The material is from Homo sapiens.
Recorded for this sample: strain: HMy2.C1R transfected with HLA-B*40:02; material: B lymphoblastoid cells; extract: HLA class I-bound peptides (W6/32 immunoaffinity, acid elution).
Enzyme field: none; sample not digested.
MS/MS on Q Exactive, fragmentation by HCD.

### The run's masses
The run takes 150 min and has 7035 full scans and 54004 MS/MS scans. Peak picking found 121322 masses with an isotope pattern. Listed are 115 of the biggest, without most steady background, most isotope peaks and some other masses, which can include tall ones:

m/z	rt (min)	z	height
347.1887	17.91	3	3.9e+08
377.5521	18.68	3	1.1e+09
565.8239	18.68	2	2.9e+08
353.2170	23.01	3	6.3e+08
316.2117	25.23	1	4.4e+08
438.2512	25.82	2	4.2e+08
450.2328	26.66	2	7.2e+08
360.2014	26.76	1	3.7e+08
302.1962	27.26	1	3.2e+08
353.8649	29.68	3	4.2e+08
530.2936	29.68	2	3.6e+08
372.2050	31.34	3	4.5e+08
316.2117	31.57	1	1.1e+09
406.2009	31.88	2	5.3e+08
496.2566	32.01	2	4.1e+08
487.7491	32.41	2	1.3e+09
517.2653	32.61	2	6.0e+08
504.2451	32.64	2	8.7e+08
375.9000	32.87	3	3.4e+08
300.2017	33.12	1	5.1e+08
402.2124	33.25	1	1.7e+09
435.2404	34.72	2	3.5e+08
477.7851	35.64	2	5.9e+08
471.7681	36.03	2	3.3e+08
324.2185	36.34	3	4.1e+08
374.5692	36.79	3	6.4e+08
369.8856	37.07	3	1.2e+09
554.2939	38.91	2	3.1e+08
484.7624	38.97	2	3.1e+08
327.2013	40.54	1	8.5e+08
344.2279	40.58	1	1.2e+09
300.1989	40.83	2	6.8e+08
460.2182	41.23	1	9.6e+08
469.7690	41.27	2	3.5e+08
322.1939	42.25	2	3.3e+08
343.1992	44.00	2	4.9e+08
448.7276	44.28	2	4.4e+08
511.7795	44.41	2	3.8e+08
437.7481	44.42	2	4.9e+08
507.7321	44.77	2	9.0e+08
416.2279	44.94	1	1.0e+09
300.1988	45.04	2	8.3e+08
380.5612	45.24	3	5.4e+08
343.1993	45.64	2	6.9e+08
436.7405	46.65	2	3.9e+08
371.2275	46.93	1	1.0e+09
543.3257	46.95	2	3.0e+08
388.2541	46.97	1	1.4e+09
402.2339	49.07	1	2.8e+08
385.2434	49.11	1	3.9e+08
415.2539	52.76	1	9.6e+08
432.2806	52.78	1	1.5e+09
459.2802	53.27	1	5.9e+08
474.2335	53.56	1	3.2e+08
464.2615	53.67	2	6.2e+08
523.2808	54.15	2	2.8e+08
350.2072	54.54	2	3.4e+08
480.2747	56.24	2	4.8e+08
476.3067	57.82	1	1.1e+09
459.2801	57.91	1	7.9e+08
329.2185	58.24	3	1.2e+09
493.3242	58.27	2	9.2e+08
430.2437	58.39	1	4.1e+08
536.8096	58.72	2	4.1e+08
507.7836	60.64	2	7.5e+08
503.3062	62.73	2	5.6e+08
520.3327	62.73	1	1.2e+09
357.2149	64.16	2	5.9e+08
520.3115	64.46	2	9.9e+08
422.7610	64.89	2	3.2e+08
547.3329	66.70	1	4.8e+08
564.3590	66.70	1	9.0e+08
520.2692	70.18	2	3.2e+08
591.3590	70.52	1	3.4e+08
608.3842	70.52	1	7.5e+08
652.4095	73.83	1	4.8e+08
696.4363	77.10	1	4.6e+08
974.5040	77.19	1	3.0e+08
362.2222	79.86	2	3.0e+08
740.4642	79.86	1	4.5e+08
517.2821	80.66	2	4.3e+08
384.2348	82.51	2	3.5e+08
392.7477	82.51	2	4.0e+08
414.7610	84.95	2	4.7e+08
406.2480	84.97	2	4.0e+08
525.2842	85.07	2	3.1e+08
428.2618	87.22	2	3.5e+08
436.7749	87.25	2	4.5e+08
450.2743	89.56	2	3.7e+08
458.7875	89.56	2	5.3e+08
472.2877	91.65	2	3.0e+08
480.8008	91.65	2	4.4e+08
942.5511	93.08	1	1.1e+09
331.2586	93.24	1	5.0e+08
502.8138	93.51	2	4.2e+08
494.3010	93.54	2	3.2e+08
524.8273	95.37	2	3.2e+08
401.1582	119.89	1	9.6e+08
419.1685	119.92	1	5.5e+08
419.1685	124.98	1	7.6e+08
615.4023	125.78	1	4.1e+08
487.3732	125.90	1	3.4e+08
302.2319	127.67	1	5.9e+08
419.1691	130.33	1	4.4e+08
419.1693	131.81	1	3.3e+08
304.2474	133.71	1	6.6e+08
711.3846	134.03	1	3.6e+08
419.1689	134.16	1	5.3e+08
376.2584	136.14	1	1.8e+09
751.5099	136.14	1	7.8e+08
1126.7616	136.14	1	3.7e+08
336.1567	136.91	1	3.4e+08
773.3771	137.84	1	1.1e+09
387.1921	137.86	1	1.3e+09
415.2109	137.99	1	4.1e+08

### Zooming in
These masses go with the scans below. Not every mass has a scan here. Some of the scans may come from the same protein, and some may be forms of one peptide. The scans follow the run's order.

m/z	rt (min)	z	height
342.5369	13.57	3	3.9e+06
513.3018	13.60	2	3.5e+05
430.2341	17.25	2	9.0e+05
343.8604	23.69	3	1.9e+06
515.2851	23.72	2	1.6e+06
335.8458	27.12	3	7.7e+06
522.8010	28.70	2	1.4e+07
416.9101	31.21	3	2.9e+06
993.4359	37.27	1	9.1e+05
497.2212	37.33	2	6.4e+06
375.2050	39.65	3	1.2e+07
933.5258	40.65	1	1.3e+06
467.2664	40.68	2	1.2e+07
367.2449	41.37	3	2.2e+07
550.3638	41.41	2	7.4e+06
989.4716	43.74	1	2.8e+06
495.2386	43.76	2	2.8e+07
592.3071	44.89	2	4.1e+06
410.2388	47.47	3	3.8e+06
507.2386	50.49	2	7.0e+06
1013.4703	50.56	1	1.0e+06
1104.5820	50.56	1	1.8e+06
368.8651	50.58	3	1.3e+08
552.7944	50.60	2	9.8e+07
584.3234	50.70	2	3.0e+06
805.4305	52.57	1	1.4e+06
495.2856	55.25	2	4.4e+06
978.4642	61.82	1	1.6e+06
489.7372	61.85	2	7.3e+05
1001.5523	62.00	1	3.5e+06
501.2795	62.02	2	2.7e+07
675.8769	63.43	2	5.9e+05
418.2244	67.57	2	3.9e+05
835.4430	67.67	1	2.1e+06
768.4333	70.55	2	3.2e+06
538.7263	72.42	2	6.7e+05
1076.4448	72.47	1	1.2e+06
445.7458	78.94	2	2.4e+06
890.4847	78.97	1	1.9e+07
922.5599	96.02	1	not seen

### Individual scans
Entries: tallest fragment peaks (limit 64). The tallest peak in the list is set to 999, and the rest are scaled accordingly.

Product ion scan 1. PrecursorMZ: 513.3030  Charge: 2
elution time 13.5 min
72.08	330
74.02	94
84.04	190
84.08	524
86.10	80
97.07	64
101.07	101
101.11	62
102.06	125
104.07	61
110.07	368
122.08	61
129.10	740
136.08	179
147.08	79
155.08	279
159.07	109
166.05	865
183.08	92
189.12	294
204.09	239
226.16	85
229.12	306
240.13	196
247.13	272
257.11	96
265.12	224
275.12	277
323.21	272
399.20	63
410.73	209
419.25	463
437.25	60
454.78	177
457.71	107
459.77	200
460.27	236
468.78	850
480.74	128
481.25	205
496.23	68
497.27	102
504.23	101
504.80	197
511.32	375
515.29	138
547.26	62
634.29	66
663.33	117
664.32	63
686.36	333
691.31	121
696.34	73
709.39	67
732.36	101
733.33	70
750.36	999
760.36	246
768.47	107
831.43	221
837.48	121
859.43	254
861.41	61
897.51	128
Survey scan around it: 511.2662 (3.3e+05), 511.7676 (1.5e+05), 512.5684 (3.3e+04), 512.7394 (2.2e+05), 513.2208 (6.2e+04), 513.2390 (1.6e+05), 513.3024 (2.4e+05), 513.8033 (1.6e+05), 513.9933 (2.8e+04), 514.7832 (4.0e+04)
Hits:
* KEKEPPKVA	secure
From: Serine/threonine-protein phosphatase 2A 56 kDa regulatory subunit delta isoform (PPP2R5D, Q14738)
Fragment ions: V immonium = 72.08 | E-H2O immonium = 84.04 | K-NH3 immonium = 84.08 | a1 = 101.11 | E immonium = 102.06 | y2 = 189.12 | b2-H2O = 240.13 | int. PPK = 323.21 | b7-NH3^2 = 410.73 | b7^2 = 419.25 | b8-H2O^2 = 459.77 | b8-NH3^2 = 460.27 | b8^2 = 468.78 | b4-H2O = 497.27 | parent-NH3^2 = 504.80 | y5 = 511.32 | b4 = 515.29 | b6 = 709.39 | y7 = 768.47 | b7 = 837.48 | y8 = 897.51

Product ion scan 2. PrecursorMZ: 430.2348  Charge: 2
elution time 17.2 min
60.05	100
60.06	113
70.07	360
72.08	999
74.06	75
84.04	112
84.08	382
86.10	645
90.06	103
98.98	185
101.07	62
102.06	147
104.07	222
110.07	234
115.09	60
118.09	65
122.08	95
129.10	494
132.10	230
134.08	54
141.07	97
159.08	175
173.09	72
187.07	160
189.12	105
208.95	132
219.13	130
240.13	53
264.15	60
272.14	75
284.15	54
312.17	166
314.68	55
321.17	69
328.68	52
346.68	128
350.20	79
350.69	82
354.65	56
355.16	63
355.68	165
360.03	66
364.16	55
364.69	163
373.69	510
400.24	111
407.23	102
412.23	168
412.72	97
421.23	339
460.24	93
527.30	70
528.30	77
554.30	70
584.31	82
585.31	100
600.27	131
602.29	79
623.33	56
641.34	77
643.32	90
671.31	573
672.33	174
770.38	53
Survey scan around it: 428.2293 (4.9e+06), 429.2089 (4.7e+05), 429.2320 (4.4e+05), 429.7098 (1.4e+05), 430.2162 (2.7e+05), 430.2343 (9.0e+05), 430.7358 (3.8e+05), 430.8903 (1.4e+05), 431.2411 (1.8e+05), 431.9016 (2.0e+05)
Hits:
* RDKPGSSL	probable
From: SHC SH2 domain-binding protein 1 (SHCBP1, Q8NEM2)
Fragment ions: S immonium = 60.05 | P immonium = 70.07 | K-NH3 immonium = 84.08 | L/I immonium = 86.10 | y1 = 132.10 | y2 = 219.13 | b2 = 272.14 | b6-H2O^2 = 312.17 | b6^2 = 321.17 | b7-H2O^2 = 355.68 | b7^2 = 364.69 | b3 = 400.24 | parent-H2O^2 = 421.23 | y5 = 460.24 | b5 = 554.30 | b6-H2O = 623.33 | b6 = 641.34

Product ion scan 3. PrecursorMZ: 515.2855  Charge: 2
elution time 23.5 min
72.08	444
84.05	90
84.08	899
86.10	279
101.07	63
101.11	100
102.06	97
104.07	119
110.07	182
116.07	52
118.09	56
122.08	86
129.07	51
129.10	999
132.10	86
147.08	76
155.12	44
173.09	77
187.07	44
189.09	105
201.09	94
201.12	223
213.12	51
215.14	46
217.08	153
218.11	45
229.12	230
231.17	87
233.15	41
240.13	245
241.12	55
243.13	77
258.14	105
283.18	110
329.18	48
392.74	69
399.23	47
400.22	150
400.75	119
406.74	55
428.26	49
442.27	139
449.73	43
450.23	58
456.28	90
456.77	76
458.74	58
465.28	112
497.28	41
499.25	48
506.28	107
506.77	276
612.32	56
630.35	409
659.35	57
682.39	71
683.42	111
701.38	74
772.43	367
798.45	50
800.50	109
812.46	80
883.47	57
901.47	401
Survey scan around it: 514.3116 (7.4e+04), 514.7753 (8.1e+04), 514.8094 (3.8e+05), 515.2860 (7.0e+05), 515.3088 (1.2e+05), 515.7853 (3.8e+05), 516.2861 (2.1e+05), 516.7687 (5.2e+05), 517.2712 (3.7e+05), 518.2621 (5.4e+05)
Hits:
* KEAAPGKSEL	probable
From: Little elongation complex subunit 1 (ICE1, Q9Y2F5)
Fragment ions: E-H2O immonium = 84.05 | K-NH3 immonium = 84.08 | L/I immonium = 86.10 | a1 = 101.11 | E immonium = 102.06 | y1 = 132.10 | b2-H2O = 240.13 | b2-NH3 = 241.12 | y2-H2O = 243.13 | b2 = 258.14 | int. PGK = 283.18 | b3 = 329.18 | b4 = 400.22 | b9^2 = 449.73 | int. PGKSE = 499.25 | parent-H2O^2 = 506.28 | parent-NH3^2 = 506.77 | y6 = 630.35 | b7 = 682.39 | y7 = 701.38 | y8 = 772.43 | y9 = 901.47

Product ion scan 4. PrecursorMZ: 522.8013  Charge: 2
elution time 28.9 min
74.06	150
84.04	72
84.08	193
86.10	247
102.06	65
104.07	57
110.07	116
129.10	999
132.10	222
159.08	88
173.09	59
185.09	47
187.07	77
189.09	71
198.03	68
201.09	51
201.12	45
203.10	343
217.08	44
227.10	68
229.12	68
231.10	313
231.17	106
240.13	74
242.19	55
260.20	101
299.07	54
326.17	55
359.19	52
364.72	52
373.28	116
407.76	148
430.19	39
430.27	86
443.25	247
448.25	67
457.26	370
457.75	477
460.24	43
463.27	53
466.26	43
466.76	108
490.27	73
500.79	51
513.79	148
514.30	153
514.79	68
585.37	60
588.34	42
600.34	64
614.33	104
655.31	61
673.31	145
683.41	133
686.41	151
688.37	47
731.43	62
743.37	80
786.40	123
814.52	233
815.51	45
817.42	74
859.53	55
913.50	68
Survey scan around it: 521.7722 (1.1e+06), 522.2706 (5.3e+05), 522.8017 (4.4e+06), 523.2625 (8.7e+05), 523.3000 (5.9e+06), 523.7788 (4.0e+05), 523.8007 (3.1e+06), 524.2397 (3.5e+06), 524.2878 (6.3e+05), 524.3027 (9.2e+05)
Hits:
* TEKTKPEVL	secure
From: Filamin-A-interacting protein 1 (FILIP1, Q7Z7B0)
Fragment ions: a1 = 74.06 | E-H2O immonium = 84.04 | K-NH3 immonium = 84.08 | L/I immonium = 86.10 | E immonium = 102.06 | y1 = 132.10 | a2 = 203.10 | b2 = 231.10 | y2 = 231.17 | int. PEV = 326.17 | b3 = 359.19 | y7^2 = 407.76 | b8-H2O^2 = 448.25 | y4 = 457.26 | b4 = 460.24 | y8-H2O^2 = 463.27 | parent-H2O^2 = 513.79 | parent-NH3^2 = 514.30 | y5 = 585.37 | b5 = 588.34 | y6 = 686.41 | b8 = 913.50

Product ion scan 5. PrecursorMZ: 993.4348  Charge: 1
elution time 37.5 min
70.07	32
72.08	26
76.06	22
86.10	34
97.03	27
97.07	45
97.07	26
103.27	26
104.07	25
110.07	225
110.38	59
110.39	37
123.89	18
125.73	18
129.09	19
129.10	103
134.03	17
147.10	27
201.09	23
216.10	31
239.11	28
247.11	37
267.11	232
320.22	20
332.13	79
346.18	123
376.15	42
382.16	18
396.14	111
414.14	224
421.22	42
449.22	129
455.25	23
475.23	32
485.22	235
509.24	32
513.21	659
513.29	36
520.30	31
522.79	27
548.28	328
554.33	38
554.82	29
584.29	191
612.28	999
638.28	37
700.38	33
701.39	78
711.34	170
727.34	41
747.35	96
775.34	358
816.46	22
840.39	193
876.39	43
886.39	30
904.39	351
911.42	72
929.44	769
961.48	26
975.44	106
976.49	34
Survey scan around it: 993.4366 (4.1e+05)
Hits:
* HEM[Oxidation]VVYEA	secure
From: Coatomer subunit gamma-1 (COPG1, Q9Y678)
Fragment ions: V immonium = 72.08 | H immonium = 110.07 | y2-H2O = 201.09 | a2 = 239.11 | int. M[Oxidation]V = 247.11 | b2 = 267.11 | int. M[Oxidation]VV = 346.18 | int. EM[Oxidation]V = 376.15 | y3 = 382.16 | b3 = 414.14 | b4-CH4SO = 449.22 | int. EM[Oxidation]VV = 475.23 | a4 = 485.22 | int. M[Oxidation]VVY = 509.24 | b4 = 513.21 | b5-CH4SO = 548.28 | a5 = 584.29 | b5 = 612.28 | b6-CH4SO = 711.34 | y6 = 727.34 | a6 = 747.35 | b6 = 775.34 | b7-CH4SO = 840.39 | a7 = 876.39 | b7 = 904.39 | parent-CH4SO = 929.44

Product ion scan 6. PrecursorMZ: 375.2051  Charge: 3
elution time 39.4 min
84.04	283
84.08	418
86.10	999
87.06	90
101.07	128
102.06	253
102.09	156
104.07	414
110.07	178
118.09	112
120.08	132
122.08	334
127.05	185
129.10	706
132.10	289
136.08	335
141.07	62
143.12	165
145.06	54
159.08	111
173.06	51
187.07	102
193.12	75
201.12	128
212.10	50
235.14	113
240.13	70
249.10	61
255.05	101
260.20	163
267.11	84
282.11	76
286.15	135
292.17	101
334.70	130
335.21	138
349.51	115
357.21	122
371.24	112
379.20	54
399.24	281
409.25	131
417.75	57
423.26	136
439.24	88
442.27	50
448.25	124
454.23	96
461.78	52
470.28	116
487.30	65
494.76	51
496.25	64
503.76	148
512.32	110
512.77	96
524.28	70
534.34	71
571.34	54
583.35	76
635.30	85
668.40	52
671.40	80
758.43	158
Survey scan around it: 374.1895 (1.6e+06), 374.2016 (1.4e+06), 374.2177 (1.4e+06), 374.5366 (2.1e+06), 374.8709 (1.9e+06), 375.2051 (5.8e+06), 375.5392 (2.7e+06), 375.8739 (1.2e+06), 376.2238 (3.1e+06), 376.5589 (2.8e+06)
Hits:
* VEHSHVRFL	secure
From: Ras-related GTP-binding protein A (RRAGA, Q7L523) (or a close relative)
Fragment ions: E-H2O immonium = 84.04 | L/I immonium = 86.10 | E immonium = 102.06 | H immonium = 110.07 | F immonium = 120.08 | y1 = 132.10 | a2 = 201.12 | y7-H2O^2 = 439.24 | y7^2 = 448.25 | y8-H2O^2 = 503.76 | y8^2 = 512.77 | y4 = 534.34 | y5 = 671.40 | y6 = 758.43

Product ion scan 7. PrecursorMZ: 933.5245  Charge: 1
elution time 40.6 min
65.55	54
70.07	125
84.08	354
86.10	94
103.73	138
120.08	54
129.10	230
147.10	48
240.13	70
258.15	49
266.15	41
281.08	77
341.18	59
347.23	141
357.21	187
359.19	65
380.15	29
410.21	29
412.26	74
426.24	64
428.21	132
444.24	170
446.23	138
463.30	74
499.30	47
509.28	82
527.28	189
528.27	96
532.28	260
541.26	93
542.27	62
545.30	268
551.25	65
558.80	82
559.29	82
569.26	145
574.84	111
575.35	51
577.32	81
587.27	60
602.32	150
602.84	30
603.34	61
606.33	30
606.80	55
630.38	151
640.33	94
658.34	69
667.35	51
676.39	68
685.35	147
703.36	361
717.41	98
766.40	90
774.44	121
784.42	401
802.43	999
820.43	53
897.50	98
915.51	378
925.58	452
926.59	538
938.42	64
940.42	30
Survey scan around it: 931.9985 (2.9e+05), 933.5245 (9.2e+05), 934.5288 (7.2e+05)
Hits:
* KEVSTGTVL	secure
From: Filamin-A-interacting protein 1 (FILIP1, Q7Z7B0)
Fragment ions: K-NH3 immonium = 84.08 | L/I immonium = 86.10 | b2 = 258.15 | b3 = 357.21 | int. TGTV = 359.19 | b4-H2O = 426.24 | b4 = 444.24 | b5-H2O = 527.28 | b5-NH3 = 528.27 | b5 = 545.30 | y6 = 577.32 | b6 = 602.32 | y7 = 676.39 | b7-H2O = 685.35 | b7 = 703.36 | a8 = 774.44 | b8-H2O = 784.42 | b8 = 802.43 | parent-H2O = 915.51

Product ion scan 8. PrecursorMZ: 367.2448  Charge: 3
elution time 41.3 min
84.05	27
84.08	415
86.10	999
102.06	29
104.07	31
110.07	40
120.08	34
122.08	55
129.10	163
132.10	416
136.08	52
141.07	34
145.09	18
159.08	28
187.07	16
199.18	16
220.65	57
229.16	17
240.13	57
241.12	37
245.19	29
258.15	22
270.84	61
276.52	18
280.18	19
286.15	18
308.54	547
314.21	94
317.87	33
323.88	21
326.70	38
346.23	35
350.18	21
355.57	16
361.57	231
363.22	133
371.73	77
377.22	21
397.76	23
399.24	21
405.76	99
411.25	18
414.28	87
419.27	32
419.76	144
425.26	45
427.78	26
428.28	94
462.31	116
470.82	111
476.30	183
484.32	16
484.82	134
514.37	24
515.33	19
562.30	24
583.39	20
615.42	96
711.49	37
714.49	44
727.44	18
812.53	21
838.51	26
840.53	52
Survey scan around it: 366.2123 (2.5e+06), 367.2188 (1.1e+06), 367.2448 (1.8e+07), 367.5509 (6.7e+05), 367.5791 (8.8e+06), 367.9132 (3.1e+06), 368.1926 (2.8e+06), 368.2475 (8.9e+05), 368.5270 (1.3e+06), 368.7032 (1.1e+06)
Hits:
* KEKVTRIIL	probable
* KEKSIRIII	outside chance
From: V-type proton ATPase subunit H (ATP6V1H, Q9UI12)
Fragment ions, assuming the first: E-H2O immonium = 84.05 | K-NH3 immonium = 84.08 | L/I immonium = 86.10 | E immonium = 102.06 | y1 = 132.10 | b2-H2O = 240.13 | b2-NH3 = 241.12 | y2 = 245.19 | b2 = 258.15 | parent-NH3^3 = 361.57 | b6-NH3^2 = 363.22 | b6^2 = 371.73 | b7-H2O^2 = 419.27 | b7-NH3^2 = 419.76 | b7^2 = 428.28 | b8-NH3^2 = 476.30 | int. TRII = 484.32 | b8^2 = 484.82 | y4 = 514.37 | y5 = 615.42 | y6 = 714.49 | b7-NH3 = 838.51

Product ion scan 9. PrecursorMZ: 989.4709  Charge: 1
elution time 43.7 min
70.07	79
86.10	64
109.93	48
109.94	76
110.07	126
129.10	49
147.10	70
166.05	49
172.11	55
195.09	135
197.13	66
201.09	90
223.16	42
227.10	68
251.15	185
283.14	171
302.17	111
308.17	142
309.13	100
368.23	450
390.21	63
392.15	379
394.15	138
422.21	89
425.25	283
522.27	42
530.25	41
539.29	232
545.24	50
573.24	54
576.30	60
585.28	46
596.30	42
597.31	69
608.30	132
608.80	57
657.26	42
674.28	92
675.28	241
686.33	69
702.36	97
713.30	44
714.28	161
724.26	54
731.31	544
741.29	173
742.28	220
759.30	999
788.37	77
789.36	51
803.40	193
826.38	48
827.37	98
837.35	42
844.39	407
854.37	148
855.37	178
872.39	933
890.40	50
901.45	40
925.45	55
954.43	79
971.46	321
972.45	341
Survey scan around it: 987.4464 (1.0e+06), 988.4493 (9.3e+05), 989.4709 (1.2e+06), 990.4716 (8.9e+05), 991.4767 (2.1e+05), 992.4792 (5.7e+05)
Hits:
* GETYNGHLV	secure
From: U6 snRNA-associated Sm-like protein LSm4 (LSM4, Q9Y4Z0)
Fragment ions: L/I immonium = 86.10 | H immonium = 110.07 | int. GH = 195.09 | int. HL-CO = 223.16 | int. HL = 251.15 | int. GHL = 308.17 | int. NGH = 309.13 | y3 = 368.23 | int. NGHL = 422.21 | y4 = 425.25 | y5-NH3 = 522.27 | y5 = 539.29 | y6 = 702.36 | a7 = 731.31 | b7-H2O = 741.29 | b7-NH3 = 742.28 | b7 = 759.30 | y7 = 803.40 | a8 = 844.39 | b8-H2O = 854.37 | b8-NH3 = 855.37 | b8 = 872.39 | parent-H2O = 971.46 | parent-NH3 = 972.45

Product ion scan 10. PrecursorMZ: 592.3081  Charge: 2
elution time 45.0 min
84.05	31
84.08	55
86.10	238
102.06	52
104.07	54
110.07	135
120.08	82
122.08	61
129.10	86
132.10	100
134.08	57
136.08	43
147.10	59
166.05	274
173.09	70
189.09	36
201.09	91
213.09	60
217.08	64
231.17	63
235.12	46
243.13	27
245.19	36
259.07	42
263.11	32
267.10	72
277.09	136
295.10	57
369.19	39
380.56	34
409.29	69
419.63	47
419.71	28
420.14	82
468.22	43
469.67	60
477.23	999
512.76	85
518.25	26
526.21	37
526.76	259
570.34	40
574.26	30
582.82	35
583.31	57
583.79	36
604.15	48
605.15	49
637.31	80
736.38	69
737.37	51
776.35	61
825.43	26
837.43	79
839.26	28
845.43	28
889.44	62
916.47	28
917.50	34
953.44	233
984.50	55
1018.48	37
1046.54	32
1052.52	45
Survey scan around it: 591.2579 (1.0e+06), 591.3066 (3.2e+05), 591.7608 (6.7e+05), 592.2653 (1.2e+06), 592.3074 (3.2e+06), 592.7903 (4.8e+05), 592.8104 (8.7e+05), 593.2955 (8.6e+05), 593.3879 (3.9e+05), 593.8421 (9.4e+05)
Hits:
* HERSLNTDVL	secure
From: Pre-mRNA-splicing factor ATP-dependent RNA helicase PRP16 (DHX38, Q92620)
Fragment ions: E-H2O immonium = 84.05 | L/I immonium = 86.10 | E immonium = 102.06 | H immonium = 110.07 | y1 = 132.10 | int. TD-CO = 189.09 | int. TD = 217.08 | y2 = 231.17 | b2 = 267.10 | b6^2 = 369.19 | b7^2 = 419.71 | b8-H2O^2 = 468.22 | b8^2 = 477.23 | b9-NH3^2 = 518.25 | b9^2 = 526.76 | parent-H2O^2 = 583.31 | parent-NH3^2 = 583.79 | b6 = 737.37 | y8 = 917.50 | b8 = 953.44 | y9 = 1046.54 | b9 = 1052.52

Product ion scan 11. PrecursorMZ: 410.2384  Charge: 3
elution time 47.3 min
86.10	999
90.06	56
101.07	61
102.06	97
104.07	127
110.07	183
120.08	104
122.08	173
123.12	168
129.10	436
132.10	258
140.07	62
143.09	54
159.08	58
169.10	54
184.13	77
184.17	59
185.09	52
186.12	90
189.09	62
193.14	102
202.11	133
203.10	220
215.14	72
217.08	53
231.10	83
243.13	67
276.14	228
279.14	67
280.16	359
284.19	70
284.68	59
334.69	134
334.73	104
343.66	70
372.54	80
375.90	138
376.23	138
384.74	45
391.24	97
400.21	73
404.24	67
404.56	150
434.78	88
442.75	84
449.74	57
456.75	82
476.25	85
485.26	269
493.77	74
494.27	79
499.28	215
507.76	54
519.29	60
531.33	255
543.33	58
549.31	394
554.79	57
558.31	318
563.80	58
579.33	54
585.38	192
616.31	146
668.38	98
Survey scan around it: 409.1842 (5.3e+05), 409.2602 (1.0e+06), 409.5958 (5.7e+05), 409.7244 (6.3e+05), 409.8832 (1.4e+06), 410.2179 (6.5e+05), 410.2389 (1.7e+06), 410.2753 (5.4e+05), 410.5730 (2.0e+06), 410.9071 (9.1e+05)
Hits:
* RERDELIGKL	secure
From: Filamin-A-interacting protein 1 (FILIP1, Q7Z7B0)
Fragment ions: L/I immonium = 86.10 | E immonium = 102.06 | y1 = 132.10 | b4^2 = 279.14 | b5^2 = 343.66 | b6^2 = 400.21 | parent-H2O^3 = 404.24 | parent-NH3^3 = 404.56 | b7^2 = 456.75 | b8-H2O^2 = 476.25 | b8^2 = 485.26 | b9^2 = 549.31

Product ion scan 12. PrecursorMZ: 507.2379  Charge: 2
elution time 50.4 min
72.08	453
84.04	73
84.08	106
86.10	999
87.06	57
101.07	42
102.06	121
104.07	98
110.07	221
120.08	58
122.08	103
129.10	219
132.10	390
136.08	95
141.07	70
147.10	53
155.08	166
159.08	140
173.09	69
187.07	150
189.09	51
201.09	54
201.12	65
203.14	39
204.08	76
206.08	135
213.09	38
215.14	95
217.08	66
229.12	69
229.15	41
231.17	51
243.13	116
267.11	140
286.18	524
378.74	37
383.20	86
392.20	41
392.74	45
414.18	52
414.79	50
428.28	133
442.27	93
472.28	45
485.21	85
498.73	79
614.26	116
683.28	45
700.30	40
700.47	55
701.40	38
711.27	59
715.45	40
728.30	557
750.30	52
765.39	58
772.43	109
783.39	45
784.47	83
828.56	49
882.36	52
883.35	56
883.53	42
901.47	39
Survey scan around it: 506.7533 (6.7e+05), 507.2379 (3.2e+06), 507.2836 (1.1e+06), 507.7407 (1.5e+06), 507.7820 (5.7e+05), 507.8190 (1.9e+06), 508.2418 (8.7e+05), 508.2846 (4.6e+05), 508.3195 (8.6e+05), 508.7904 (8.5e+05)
Hits:
* HEFAENPGL	secure
From: Phosphatidate phosphatase LPIN2 (LPIN2, Q92539)
Fragment ions: E-H2O immonium = 84.04 | L/I immonium = 86.10 | N immonium = 87.06 | E immonium = 102.06 | H immonium = 110.07 | F immonium = 120.08 | y1 = 132.10 | int. PG = 155.08 | int. AE-CO = 173.09 | int. AE = 201.09 | b2 = 267.11 | y3 = 286.18 | b3 = 414.18 | b4 = 485.21 | parent-NH3^2 = 498.73 | b5 = 614.26 | a6 = 700.30 | b6-NH3 = 711.27 | b6 = 728.30

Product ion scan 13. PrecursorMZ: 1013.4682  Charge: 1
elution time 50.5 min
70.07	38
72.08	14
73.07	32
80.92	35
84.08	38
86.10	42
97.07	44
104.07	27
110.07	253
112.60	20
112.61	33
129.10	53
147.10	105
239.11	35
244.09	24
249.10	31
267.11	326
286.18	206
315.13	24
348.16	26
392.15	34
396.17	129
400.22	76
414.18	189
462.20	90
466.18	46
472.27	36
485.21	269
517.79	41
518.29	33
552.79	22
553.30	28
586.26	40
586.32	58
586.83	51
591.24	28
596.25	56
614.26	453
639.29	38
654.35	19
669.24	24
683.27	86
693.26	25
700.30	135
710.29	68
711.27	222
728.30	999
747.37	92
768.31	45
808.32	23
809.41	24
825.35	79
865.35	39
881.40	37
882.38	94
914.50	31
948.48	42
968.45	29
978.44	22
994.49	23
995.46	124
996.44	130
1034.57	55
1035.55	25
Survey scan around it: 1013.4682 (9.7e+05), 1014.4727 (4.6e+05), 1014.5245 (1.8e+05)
Same neutral mass as scan 12, in a different charge state and at about the same time. Recurring here: scan 12's b2, b3, b4, b5, b6 and y3.
Hits:
* HEFAENPGL	secure
From: Phosphatidate phosphatase LPIN2 (LPIN2, Q92539)
Fragment ions: P immonium = 70.07 | L/I immonium = 86.10 | H immonium = 110.07 | a2 = 239.11 | int. EN = 244.09 | b2 = 267.11 | y3 = 286.18 | int. AEN = 315.13 | int. EFA = 348.16 | y4 = 400.22 | b3 = 414.18 | int. FAEN = 462.20 | b4 = 485.21 | b5-H2O = 596.25 | b5 = 614.26 | a6 = 700.30 | b6-H2O = 710.29 | b6-NH3 = 711.27 | b6 = 728.30 | y7 = 747.37 | b7-NH3 = 808.32 | b7 = 825.35 | b8-NH3 = 865.35 | b8 = 882.38 | parent-H2O = 995.46 | parent-NH3 = 996.44

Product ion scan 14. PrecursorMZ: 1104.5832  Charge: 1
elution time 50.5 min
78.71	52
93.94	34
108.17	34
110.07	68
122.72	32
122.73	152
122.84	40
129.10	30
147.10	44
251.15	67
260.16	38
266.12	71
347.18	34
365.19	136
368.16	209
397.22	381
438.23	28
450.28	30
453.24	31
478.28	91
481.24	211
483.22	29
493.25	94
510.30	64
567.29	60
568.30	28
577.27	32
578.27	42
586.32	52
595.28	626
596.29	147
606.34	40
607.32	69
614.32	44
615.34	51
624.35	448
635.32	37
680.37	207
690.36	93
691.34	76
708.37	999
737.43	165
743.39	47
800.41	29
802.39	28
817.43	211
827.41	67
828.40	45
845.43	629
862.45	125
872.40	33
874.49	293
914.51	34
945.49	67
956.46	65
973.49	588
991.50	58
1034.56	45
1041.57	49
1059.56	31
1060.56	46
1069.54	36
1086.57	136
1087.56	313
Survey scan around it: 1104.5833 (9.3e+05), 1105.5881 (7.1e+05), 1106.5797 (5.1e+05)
Hits:
* TEHINIHQL	secure
From: Hematopoietic lineage cell-specific protein (HCLS1, P14317)
Fragment ions: H immonium = 110.07 | int. HI = 251.15 | y2 = 260.16 | int. HQ = 266.12 | int. HIN = 365.19 | b3 = 368.16 | y3 = 397.22 | a4 = 453.24 | int. HINI = 478.28 | b4 = 481.24 | int. NIHQ = 493.25 | y4 = 510.30 | a5 = 567.29 | b5-H2O = 577.27 | b5 = 595.28 | y5-NH3 = 607.32 | y5 = 624.35 | a6 = 680.37 | b6-H2O = 690.36 | b6-NH3 = 691.34 | b6 = 708.37 | y6 = 737.43 | a7 = 817.43 | b7-H2O = 827.41 | b7-NH3 = 828.40 | b7 = 845.43 | y7 = 874.49 | a8 = 945.49 | b8-NH3 = 956.46 | b8 = 973.49 | parent-H2O = 1086.57 | parent-NH3 = 1087.56

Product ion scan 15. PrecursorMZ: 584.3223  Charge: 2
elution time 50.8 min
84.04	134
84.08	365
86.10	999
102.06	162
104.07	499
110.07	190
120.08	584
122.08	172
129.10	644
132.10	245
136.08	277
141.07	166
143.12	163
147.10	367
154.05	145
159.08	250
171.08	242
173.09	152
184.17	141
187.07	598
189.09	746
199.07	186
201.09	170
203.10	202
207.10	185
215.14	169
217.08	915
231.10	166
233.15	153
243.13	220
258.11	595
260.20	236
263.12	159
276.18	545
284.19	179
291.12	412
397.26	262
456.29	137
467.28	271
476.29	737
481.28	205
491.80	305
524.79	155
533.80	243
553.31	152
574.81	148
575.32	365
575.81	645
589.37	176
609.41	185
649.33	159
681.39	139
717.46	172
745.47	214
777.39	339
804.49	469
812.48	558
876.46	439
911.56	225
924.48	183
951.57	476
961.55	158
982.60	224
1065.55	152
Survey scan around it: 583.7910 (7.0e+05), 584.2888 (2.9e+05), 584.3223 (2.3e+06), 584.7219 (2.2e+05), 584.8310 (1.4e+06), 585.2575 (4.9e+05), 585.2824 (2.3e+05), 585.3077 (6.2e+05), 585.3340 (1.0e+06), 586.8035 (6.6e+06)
Hits:
* SEFSKRLLST	secure
From: Exocyst complex component 7 (EXOC7, Q9UPT5)
Fragment ions: E-H2O immonium = 84.04 | K-NH3 immonium = 84.08 | L/I immonium = 86.10 | y1-H2O = 102.06 | F immonium = 120.08 | a2 = 189.09 | b2-H2O = 199.07 | y2 = 207.10 | b2 = 217.08 | y8-H2O^2 = 467.28 | y8^2 = 476.29 | b8^2 = 481.28 | b9^2 = 524.79 | parent-H2O^2 = 575.32 | parent-NH3^2 = 575.81 | y5 = 589.37 | y6 = 717.46 | y7 = 804.49 | y8 = 951.57 | b8 = 961.55

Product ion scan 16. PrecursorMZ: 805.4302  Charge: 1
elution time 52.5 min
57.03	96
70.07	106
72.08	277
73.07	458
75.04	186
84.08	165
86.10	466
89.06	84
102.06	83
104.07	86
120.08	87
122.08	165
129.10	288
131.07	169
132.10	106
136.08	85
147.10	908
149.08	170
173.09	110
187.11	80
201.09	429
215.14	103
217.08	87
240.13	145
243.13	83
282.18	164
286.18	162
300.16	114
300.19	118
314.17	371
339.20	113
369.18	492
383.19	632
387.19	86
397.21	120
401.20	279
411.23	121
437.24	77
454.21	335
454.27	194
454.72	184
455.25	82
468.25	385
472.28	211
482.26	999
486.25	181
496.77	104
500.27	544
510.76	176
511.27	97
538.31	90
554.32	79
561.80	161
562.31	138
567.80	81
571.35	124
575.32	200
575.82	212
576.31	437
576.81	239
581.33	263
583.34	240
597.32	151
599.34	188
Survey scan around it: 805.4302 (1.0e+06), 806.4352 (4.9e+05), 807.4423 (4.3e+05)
Hits:
* AELSVVST	secure
From: Protein SON (SON, P18583)
Fragment ions: V immonium = 72.08 | L/I immonium = 86.10 | E immonium = 102.06 | a2 = 173.09 | b2 = 201.09 | int. LSV-H2O = 282.18 | a3 = 286.18 | int. LSV = 300.19 | b3 = 314.17 | b4-H2O = 383.19 | b4 = 401.20 | a5 = 472.28 | b5-H2O = 482.26 | b5 = 500.27 | a6 = 571.35 | b6-H2O = 581.33 | b6 = 599.34

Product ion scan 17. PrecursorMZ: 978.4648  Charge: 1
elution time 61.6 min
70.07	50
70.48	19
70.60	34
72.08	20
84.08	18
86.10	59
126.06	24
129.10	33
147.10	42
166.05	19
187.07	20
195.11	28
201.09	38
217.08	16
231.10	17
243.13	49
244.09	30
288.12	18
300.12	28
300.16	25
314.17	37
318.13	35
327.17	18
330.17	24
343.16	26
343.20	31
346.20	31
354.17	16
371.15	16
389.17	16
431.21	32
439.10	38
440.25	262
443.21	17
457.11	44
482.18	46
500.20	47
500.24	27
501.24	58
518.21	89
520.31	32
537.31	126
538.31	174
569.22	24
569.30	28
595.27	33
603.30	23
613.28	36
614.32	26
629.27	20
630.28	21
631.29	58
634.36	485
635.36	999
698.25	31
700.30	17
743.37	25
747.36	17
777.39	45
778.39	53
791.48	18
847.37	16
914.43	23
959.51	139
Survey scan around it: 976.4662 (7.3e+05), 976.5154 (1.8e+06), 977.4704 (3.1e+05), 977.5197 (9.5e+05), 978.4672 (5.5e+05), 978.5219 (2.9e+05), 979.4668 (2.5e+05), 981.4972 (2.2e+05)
Hits:
* AESTEISEL	probable
From: Thioredoxin domain-containing protein 12 (TXNDC12, O95881)
Fragment ions: L/I immonium = 86.10 | b2 = 201.09 | y2-H2O = 243.13 | b3 = 288.12 | y3-H2O = 330.17 | b4-H2O = 371.15 | b4 = 389.17 | b5-H2O = 500.20 | b5 = 518.21 | b6-H2O = 613.28 | b6 = 631.29 | b7-H2O = 700.30 | y7 = 778.39 | b8 = 847.37

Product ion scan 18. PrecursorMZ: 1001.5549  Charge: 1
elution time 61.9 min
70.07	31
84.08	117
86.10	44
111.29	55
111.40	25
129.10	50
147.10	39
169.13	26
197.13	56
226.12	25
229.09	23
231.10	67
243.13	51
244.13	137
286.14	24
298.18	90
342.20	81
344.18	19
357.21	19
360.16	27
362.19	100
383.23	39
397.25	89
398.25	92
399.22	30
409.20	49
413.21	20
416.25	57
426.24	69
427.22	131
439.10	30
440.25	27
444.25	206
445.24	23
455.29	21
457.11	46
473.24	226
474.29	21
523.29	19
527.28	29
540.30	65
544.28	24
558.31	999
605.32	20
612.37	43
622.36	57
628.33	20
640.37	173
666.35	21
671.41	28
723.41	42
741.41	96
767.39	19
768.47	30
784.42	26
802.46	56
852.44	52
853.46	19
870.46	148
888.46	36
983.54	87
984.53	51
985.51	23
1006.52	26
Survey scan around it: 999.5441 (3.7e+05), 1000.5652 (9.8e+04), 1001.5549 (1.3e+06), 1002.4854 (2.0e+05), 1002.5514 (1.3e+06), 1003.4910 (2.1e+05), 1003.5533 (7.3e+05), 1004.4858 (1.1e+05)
Hits:
* KDSIPVTEL	secure
From: Proteasome maturation protein (POMP, Q9Y244)
Fragment ions: P immonium = 70.07 | K-NH3 immonium = 84.08 | L/I immonium = 86.10 | int. PV-CO = 169.13 | int. PV = 197.13 | int. TE = 231.10 | y2-H2O = 243.13 | b2 = 244.13 | int. SIP = 298.18 | y3-H2O = 344.18 | y3 = 362.19 | int. SIPV = 397.25 | a4 = 416.25 | b4-H2O = 426.24 | b4-NH3 = 427.22 | b4 = 444.25 | b5-H2O = 523.29 | y5-H2O = 540.30 | y5 = 558.31 | a6 = 612.37 | b6-H2O = 622.36 | b6 = 640.37 | b7-H2O = 723.41 | b7 = 741.41 | b8-H2O = 852.44 | b8 = 870.46 | parent-H2O = 983.54 | parent-NH3 = 984.53

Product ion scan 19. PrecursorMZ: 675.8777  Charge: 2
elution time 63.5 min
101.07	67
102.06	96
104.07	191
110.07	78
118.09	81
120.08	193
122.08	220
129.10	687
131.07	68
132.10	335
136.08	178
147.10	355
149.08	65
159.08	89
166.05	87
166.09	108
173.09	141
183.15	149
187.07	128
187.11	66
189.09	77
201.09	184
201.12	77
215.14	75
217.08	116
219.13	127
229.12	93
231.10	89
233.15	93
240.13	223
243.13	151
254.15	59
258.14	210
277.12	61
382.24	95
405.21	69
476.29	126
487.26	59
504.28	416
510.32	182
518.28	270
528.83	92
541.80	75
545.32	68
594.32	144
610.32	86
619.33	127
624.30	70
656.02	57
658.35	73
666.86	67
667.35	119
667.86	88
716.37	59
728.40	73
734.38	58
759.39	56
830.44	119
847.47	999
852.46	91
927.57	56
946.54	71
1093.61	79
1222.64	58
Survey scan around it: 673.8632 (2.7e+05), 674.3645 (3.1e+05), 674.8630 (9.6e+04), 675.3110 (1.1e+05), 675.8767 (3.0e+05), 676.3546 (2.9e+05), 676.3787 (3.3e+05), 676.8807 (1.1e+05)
Hits:
* KEFVPGVKYGNI	secure
From: Polyadenylate-binding protein-interacting protein 2 (PAIP2, Q9BPZ3)
Fragment ions: E immonium = 102.06 | F immonium = 120.08 | y1 = 132.10 | Y immonium = 136.08 | y2-NH3 = 229.12 | b2-H2O = 240.13 | int. VPG = 254.15 | b2 = 258.14 | int. PGVK = 382.24 | b3 = 405.21 | b4-NH3 = 487.26 | b4 = 504.28 | y5 = 594.32 | b11^2 = 610.32 | b6 = 658.35 | parent-H2O^2 = 666.86 | parent-NH3^2 = 667.35 | y8-NH3 = 830.44 | y8 = 847.47 | y9 = 946.54 | y10 = 1093.61 | y11 = 1222.64

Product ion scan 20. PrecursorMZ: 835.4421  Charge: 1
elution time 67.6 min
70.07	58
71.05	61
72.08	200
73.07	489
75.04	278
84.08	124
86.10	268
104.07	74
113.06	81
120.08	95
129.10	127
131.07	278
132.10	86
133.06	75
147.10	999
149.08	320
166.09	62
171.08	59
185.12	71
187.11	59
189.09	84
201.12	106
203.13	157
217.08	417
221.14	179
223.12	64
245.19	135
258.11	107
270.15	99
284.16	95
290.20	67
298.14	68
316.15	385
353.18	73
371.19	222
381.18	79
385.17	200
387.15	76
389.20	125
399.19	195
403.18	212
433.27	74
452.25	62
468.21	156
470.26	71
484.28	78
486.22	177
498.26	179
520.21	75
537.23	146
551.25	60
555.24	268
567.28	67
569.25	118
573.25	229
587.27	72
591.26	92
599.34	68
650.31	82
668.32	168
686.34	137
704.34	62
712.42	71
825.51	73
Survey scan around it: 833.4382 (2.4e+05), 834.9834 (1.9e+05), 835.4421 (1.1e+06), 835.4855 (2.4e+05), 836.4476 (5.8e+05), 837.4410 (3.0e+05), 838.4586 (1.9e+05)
Hits:
* SEVSTSLL	secure
From: Protein SON (SON, P18583)
Fragment ions: V immonium = 72.08 | L/I immonium = 86.10 | y1 = 132.10 | a2 = 189.09 | b2 = 217.08 | y2 = 245.19 | b3 = 316.15 | b4-H2O = 385.17 | int. STSL = 389.20 | b4 = 403.18 | y4 = 433.27 | b5-H2O = 486.22 | b6-H2O = 573.25 | b6 = 591.26 | b7-H2O = 686.34 | b7 = 704.34

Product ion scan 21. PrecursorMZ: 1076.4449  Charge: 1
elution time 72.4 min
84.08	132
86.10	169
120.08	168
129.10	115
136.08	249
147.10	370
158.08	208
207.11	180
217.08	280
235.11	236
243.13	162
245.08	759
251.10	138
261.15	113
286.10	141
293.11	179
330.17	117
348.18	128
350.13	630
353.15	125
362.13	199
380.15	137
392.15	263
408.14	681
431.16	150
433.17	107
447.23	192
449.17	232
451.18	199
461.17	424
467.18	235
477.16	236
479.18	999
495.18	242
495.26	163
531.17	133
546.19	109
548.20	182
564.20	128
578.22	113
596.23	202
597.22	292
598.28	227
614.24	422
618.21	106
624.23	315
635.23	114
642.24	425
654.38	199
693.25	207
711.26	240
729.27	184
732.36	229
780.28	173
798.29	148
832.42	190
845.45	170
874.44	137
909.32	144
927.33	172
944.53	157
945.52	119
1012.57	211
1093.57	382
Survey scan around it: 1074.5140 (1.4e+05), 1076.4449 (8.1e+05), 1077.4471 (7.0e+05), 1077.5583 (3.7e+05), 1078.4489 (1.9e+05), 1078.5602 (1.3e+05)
Hits:
* SFDEYSSEL	probable
From: V-type proton ATPase subunit H (ATP6V1H, Q9UI12)
Fragment ions: L/I immonium = 86.10 | F immonium = 120.08 | Y immonium = 136.08 | a2 = 207.11 | b2 = 235.11 | y2-H2O = 243.13 | y2 = 261.15 | y3-H2O = 330.17 | y3 = 348.18 | b3 = 350.13 | int. EYS-H2O = 362.13 | int. EYS = 380.15 | int. FDE = 392.15 | int. DEY = 408.14 | a4 = 451.18 | b4-H2O = 461.17 | int. EYSS = 467.18 | b4 = 479.18 | y5 = 598.28 | a5 = 614.24 | b5-H2O = 624.23 | b5 = 642.24 | b6-H2O = 711.26 | b6 = 729.27 | b7-H2O = 798.29 | b8-H2O = 927.33

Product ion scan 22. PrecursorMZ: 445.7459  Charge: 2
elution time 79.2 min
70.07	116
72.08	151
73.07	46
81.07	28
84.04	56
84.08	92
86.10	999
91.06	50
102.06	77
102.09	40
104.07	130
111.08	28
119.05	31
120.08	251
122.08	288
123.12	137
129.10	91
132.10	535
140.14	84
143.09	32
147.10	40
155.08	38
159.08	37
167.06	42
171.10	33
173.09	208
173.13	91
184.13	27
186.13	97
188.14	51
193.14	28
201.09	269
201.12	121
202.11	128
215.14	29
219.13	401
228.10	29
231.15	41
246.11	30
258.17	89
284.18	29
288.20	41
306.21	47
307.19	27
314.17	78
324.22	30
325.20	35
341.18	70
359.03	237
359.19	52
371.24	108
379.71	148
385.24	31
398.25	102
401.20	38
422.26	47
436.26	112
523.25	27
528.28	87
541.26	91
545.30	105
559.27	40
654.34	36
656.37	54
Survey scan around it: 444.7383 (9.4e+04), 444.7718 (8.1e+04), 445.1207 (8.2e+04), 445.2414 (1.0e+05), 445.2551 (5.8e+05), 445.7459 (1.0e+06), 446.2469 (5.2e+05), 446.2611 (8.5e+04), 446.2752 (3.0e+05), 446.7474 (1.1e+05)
Hits:
* AELSGTLSL	secure
From: E3 ubiquitin-protein transferase RMND5A (RMND5A, Q9H871)
Fragment ions: E-H2O immonium = 84.04 | L/I immonium = 86.10 | E immonium = 102.06 | y1 = 132.10 | int. GT = 159.08 | a2 = 173.09 | b2 = 201.09 | y2-H2O = 201.12 | int. TL = 215.14 | y2 = 219.13 | int. SGT-H2O = 228.10 | int. SGT = 246.11 | b3 = 314.17 | int. LSGT = 359.19 | b4 = 401.20 | b6-H2O = 541.26 | b6 = 559.27 | b7-H2O = 654.34

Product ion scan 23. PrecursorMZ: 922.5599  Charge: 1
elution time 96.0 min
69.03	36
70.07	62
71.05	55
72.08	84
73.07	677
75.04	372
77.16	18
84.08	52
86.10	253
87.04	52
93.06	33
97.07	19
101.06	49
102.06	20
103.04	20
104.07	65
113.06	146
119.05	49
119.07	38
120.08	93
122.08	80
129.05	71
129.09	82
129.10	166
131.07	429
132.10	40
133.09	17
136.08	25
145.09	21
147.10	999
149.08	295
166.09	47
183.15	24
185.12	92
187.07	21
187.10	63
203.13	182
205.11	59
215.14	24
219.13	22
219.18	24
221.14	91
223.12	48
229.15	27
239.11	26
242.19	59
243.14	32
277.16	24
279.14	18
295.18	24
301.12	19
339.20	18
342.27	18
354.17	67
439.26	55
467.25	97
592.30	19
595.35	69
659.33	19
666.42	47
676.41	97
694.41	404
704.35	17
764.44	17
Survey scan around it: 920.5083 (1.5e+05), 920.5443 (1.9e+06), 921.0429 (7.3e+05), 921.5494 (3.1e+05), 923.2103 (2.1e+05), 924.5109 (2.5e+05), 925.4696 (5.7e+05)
Hits:
* GRRPAGVPL	favoured
Fragment ions: P immonium = 70.07 | V immonium = 72.08 | L/I immonium = 86.10 | y1 = 132.10 | y2 = 229.15 | b6 = 595.35 | a7 = 666.42 | b7-H2O = 676.41 | b7 = 694.41

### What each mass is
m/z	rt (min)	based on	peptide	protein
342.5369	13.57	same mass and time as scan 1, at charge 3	KEKEPPKVA	PPP2R5D
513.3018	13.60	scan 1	KEKEPPKVA	PPP2R5D
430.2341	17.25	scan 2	RDKPGSSL	SHCBP1
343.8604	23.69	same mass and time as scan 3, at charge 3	KEAAPGKSEL	ICE1
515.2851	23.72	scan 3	KEAAPGKSEL	ICE1
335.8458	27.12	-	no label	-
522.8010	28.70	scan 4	TEKTKPEVL	FILIP1
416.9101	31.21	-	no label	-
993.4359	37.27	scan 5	HEM[Oxidation]VVYEA	COPG1
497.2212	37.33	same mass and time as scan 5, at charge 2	HEM[Oxidation]VVYEA	COPG1
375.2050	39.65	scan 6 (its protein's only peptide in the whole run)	VEHSHVRFL	RRAGA (or a close relative) (rests on one peptide)
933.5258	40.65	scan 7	KEVSTGTVL	FILIP1
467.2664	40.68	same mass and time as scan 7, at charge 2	KEVSTGTVL	FILIP1
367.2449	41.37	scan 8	KEKVTRIIL	ATP6V1H
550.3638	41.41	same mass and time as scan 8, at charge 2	KEKVTRIIL	ATP6V1H
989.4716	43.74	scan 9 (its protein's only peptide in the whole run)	GETYNGHLV	LSM4 (rests on one peptide)
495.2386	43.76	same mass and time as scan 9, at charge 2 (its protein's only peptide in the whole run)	GETYNGHLV	LSM4 (rests on one peptide)
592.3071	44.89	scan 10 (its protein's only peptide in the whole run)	HERSLNTDVL	DHX38 (rests on one peptide)
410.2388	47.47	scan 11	RERDELIGKL	FILIP1
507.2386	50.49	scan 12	HEFAENPGL	LPIN2
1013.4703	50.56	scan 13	HEFAENPGL	LPIN2
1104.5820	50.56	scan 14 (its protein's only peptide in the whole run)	TEHINIHQL	HCLS1 (rests on one peptide)
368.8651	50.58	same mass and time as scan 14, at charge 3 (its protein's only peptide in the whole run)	TEHINIHQL	HCLS1 (rests on one peptide)
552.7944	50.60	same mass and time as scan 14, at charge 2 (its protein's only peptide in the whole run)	TEHINIHQL	HCLS1 (rests on one peptide)
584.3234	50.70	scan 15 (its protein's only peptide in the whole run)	SEFSKRLLST	EXOC7 (rests on one peptide)
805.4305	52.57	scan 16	AELSVVST	SON
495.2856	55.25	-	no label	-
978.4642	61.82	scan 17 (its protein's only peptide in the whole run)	AESTEISEL	TXNDC12 (rests on one peptide)
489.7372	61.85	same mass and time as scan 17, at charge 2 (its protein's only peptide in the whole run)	AESTEISEL	TXNDC12 (rests on one peptide)
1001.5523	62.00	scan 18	KDSIPVTEL	POMP
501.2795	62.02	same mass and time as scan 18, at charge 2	KDSIPVTEL	POMP
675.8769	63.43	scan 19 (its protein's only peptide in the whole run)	KEFVPGVKYGNI	PAIP2 (rests on one peptide)
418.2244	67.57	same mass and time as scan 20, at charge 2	SEVSTSLL	SON
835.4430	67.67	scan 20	SEVSTSLL	SON
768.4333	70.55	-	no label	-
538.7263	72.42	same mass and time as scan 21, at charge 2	SFDEYSSEL	ATP6V1H
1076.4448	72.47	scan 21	SFDEYSSEL	ATP6V1H
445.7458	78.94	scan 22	AELSGTLSL	RMND5A
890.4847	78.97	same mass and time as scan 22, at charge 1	AELSGTLSL	RMND5A
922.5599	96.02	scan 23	GRRPAGVPL (uncertain)	-

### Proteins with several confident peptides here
- Scans 4, 7 and 11: 3 peptides of Filamin-A-interacting protein 1 (FILIP1, Q7Z7B0). These scans cover residues 103-111, 570-579 and 1101-1109 of its 1213 residues.
- Scans 8 and 21: 2 peptides of V-type proton ATPase subunit H (ATP6V1H, Q9UI12). These scans cover residues 278-286 and 351-359 of its 483 residues.
- Scans 16 and 20: 2 peptides of Protein SON (SON, P18583). These scans cover residues 212-219 and 1323-1330 of its 2426 residues.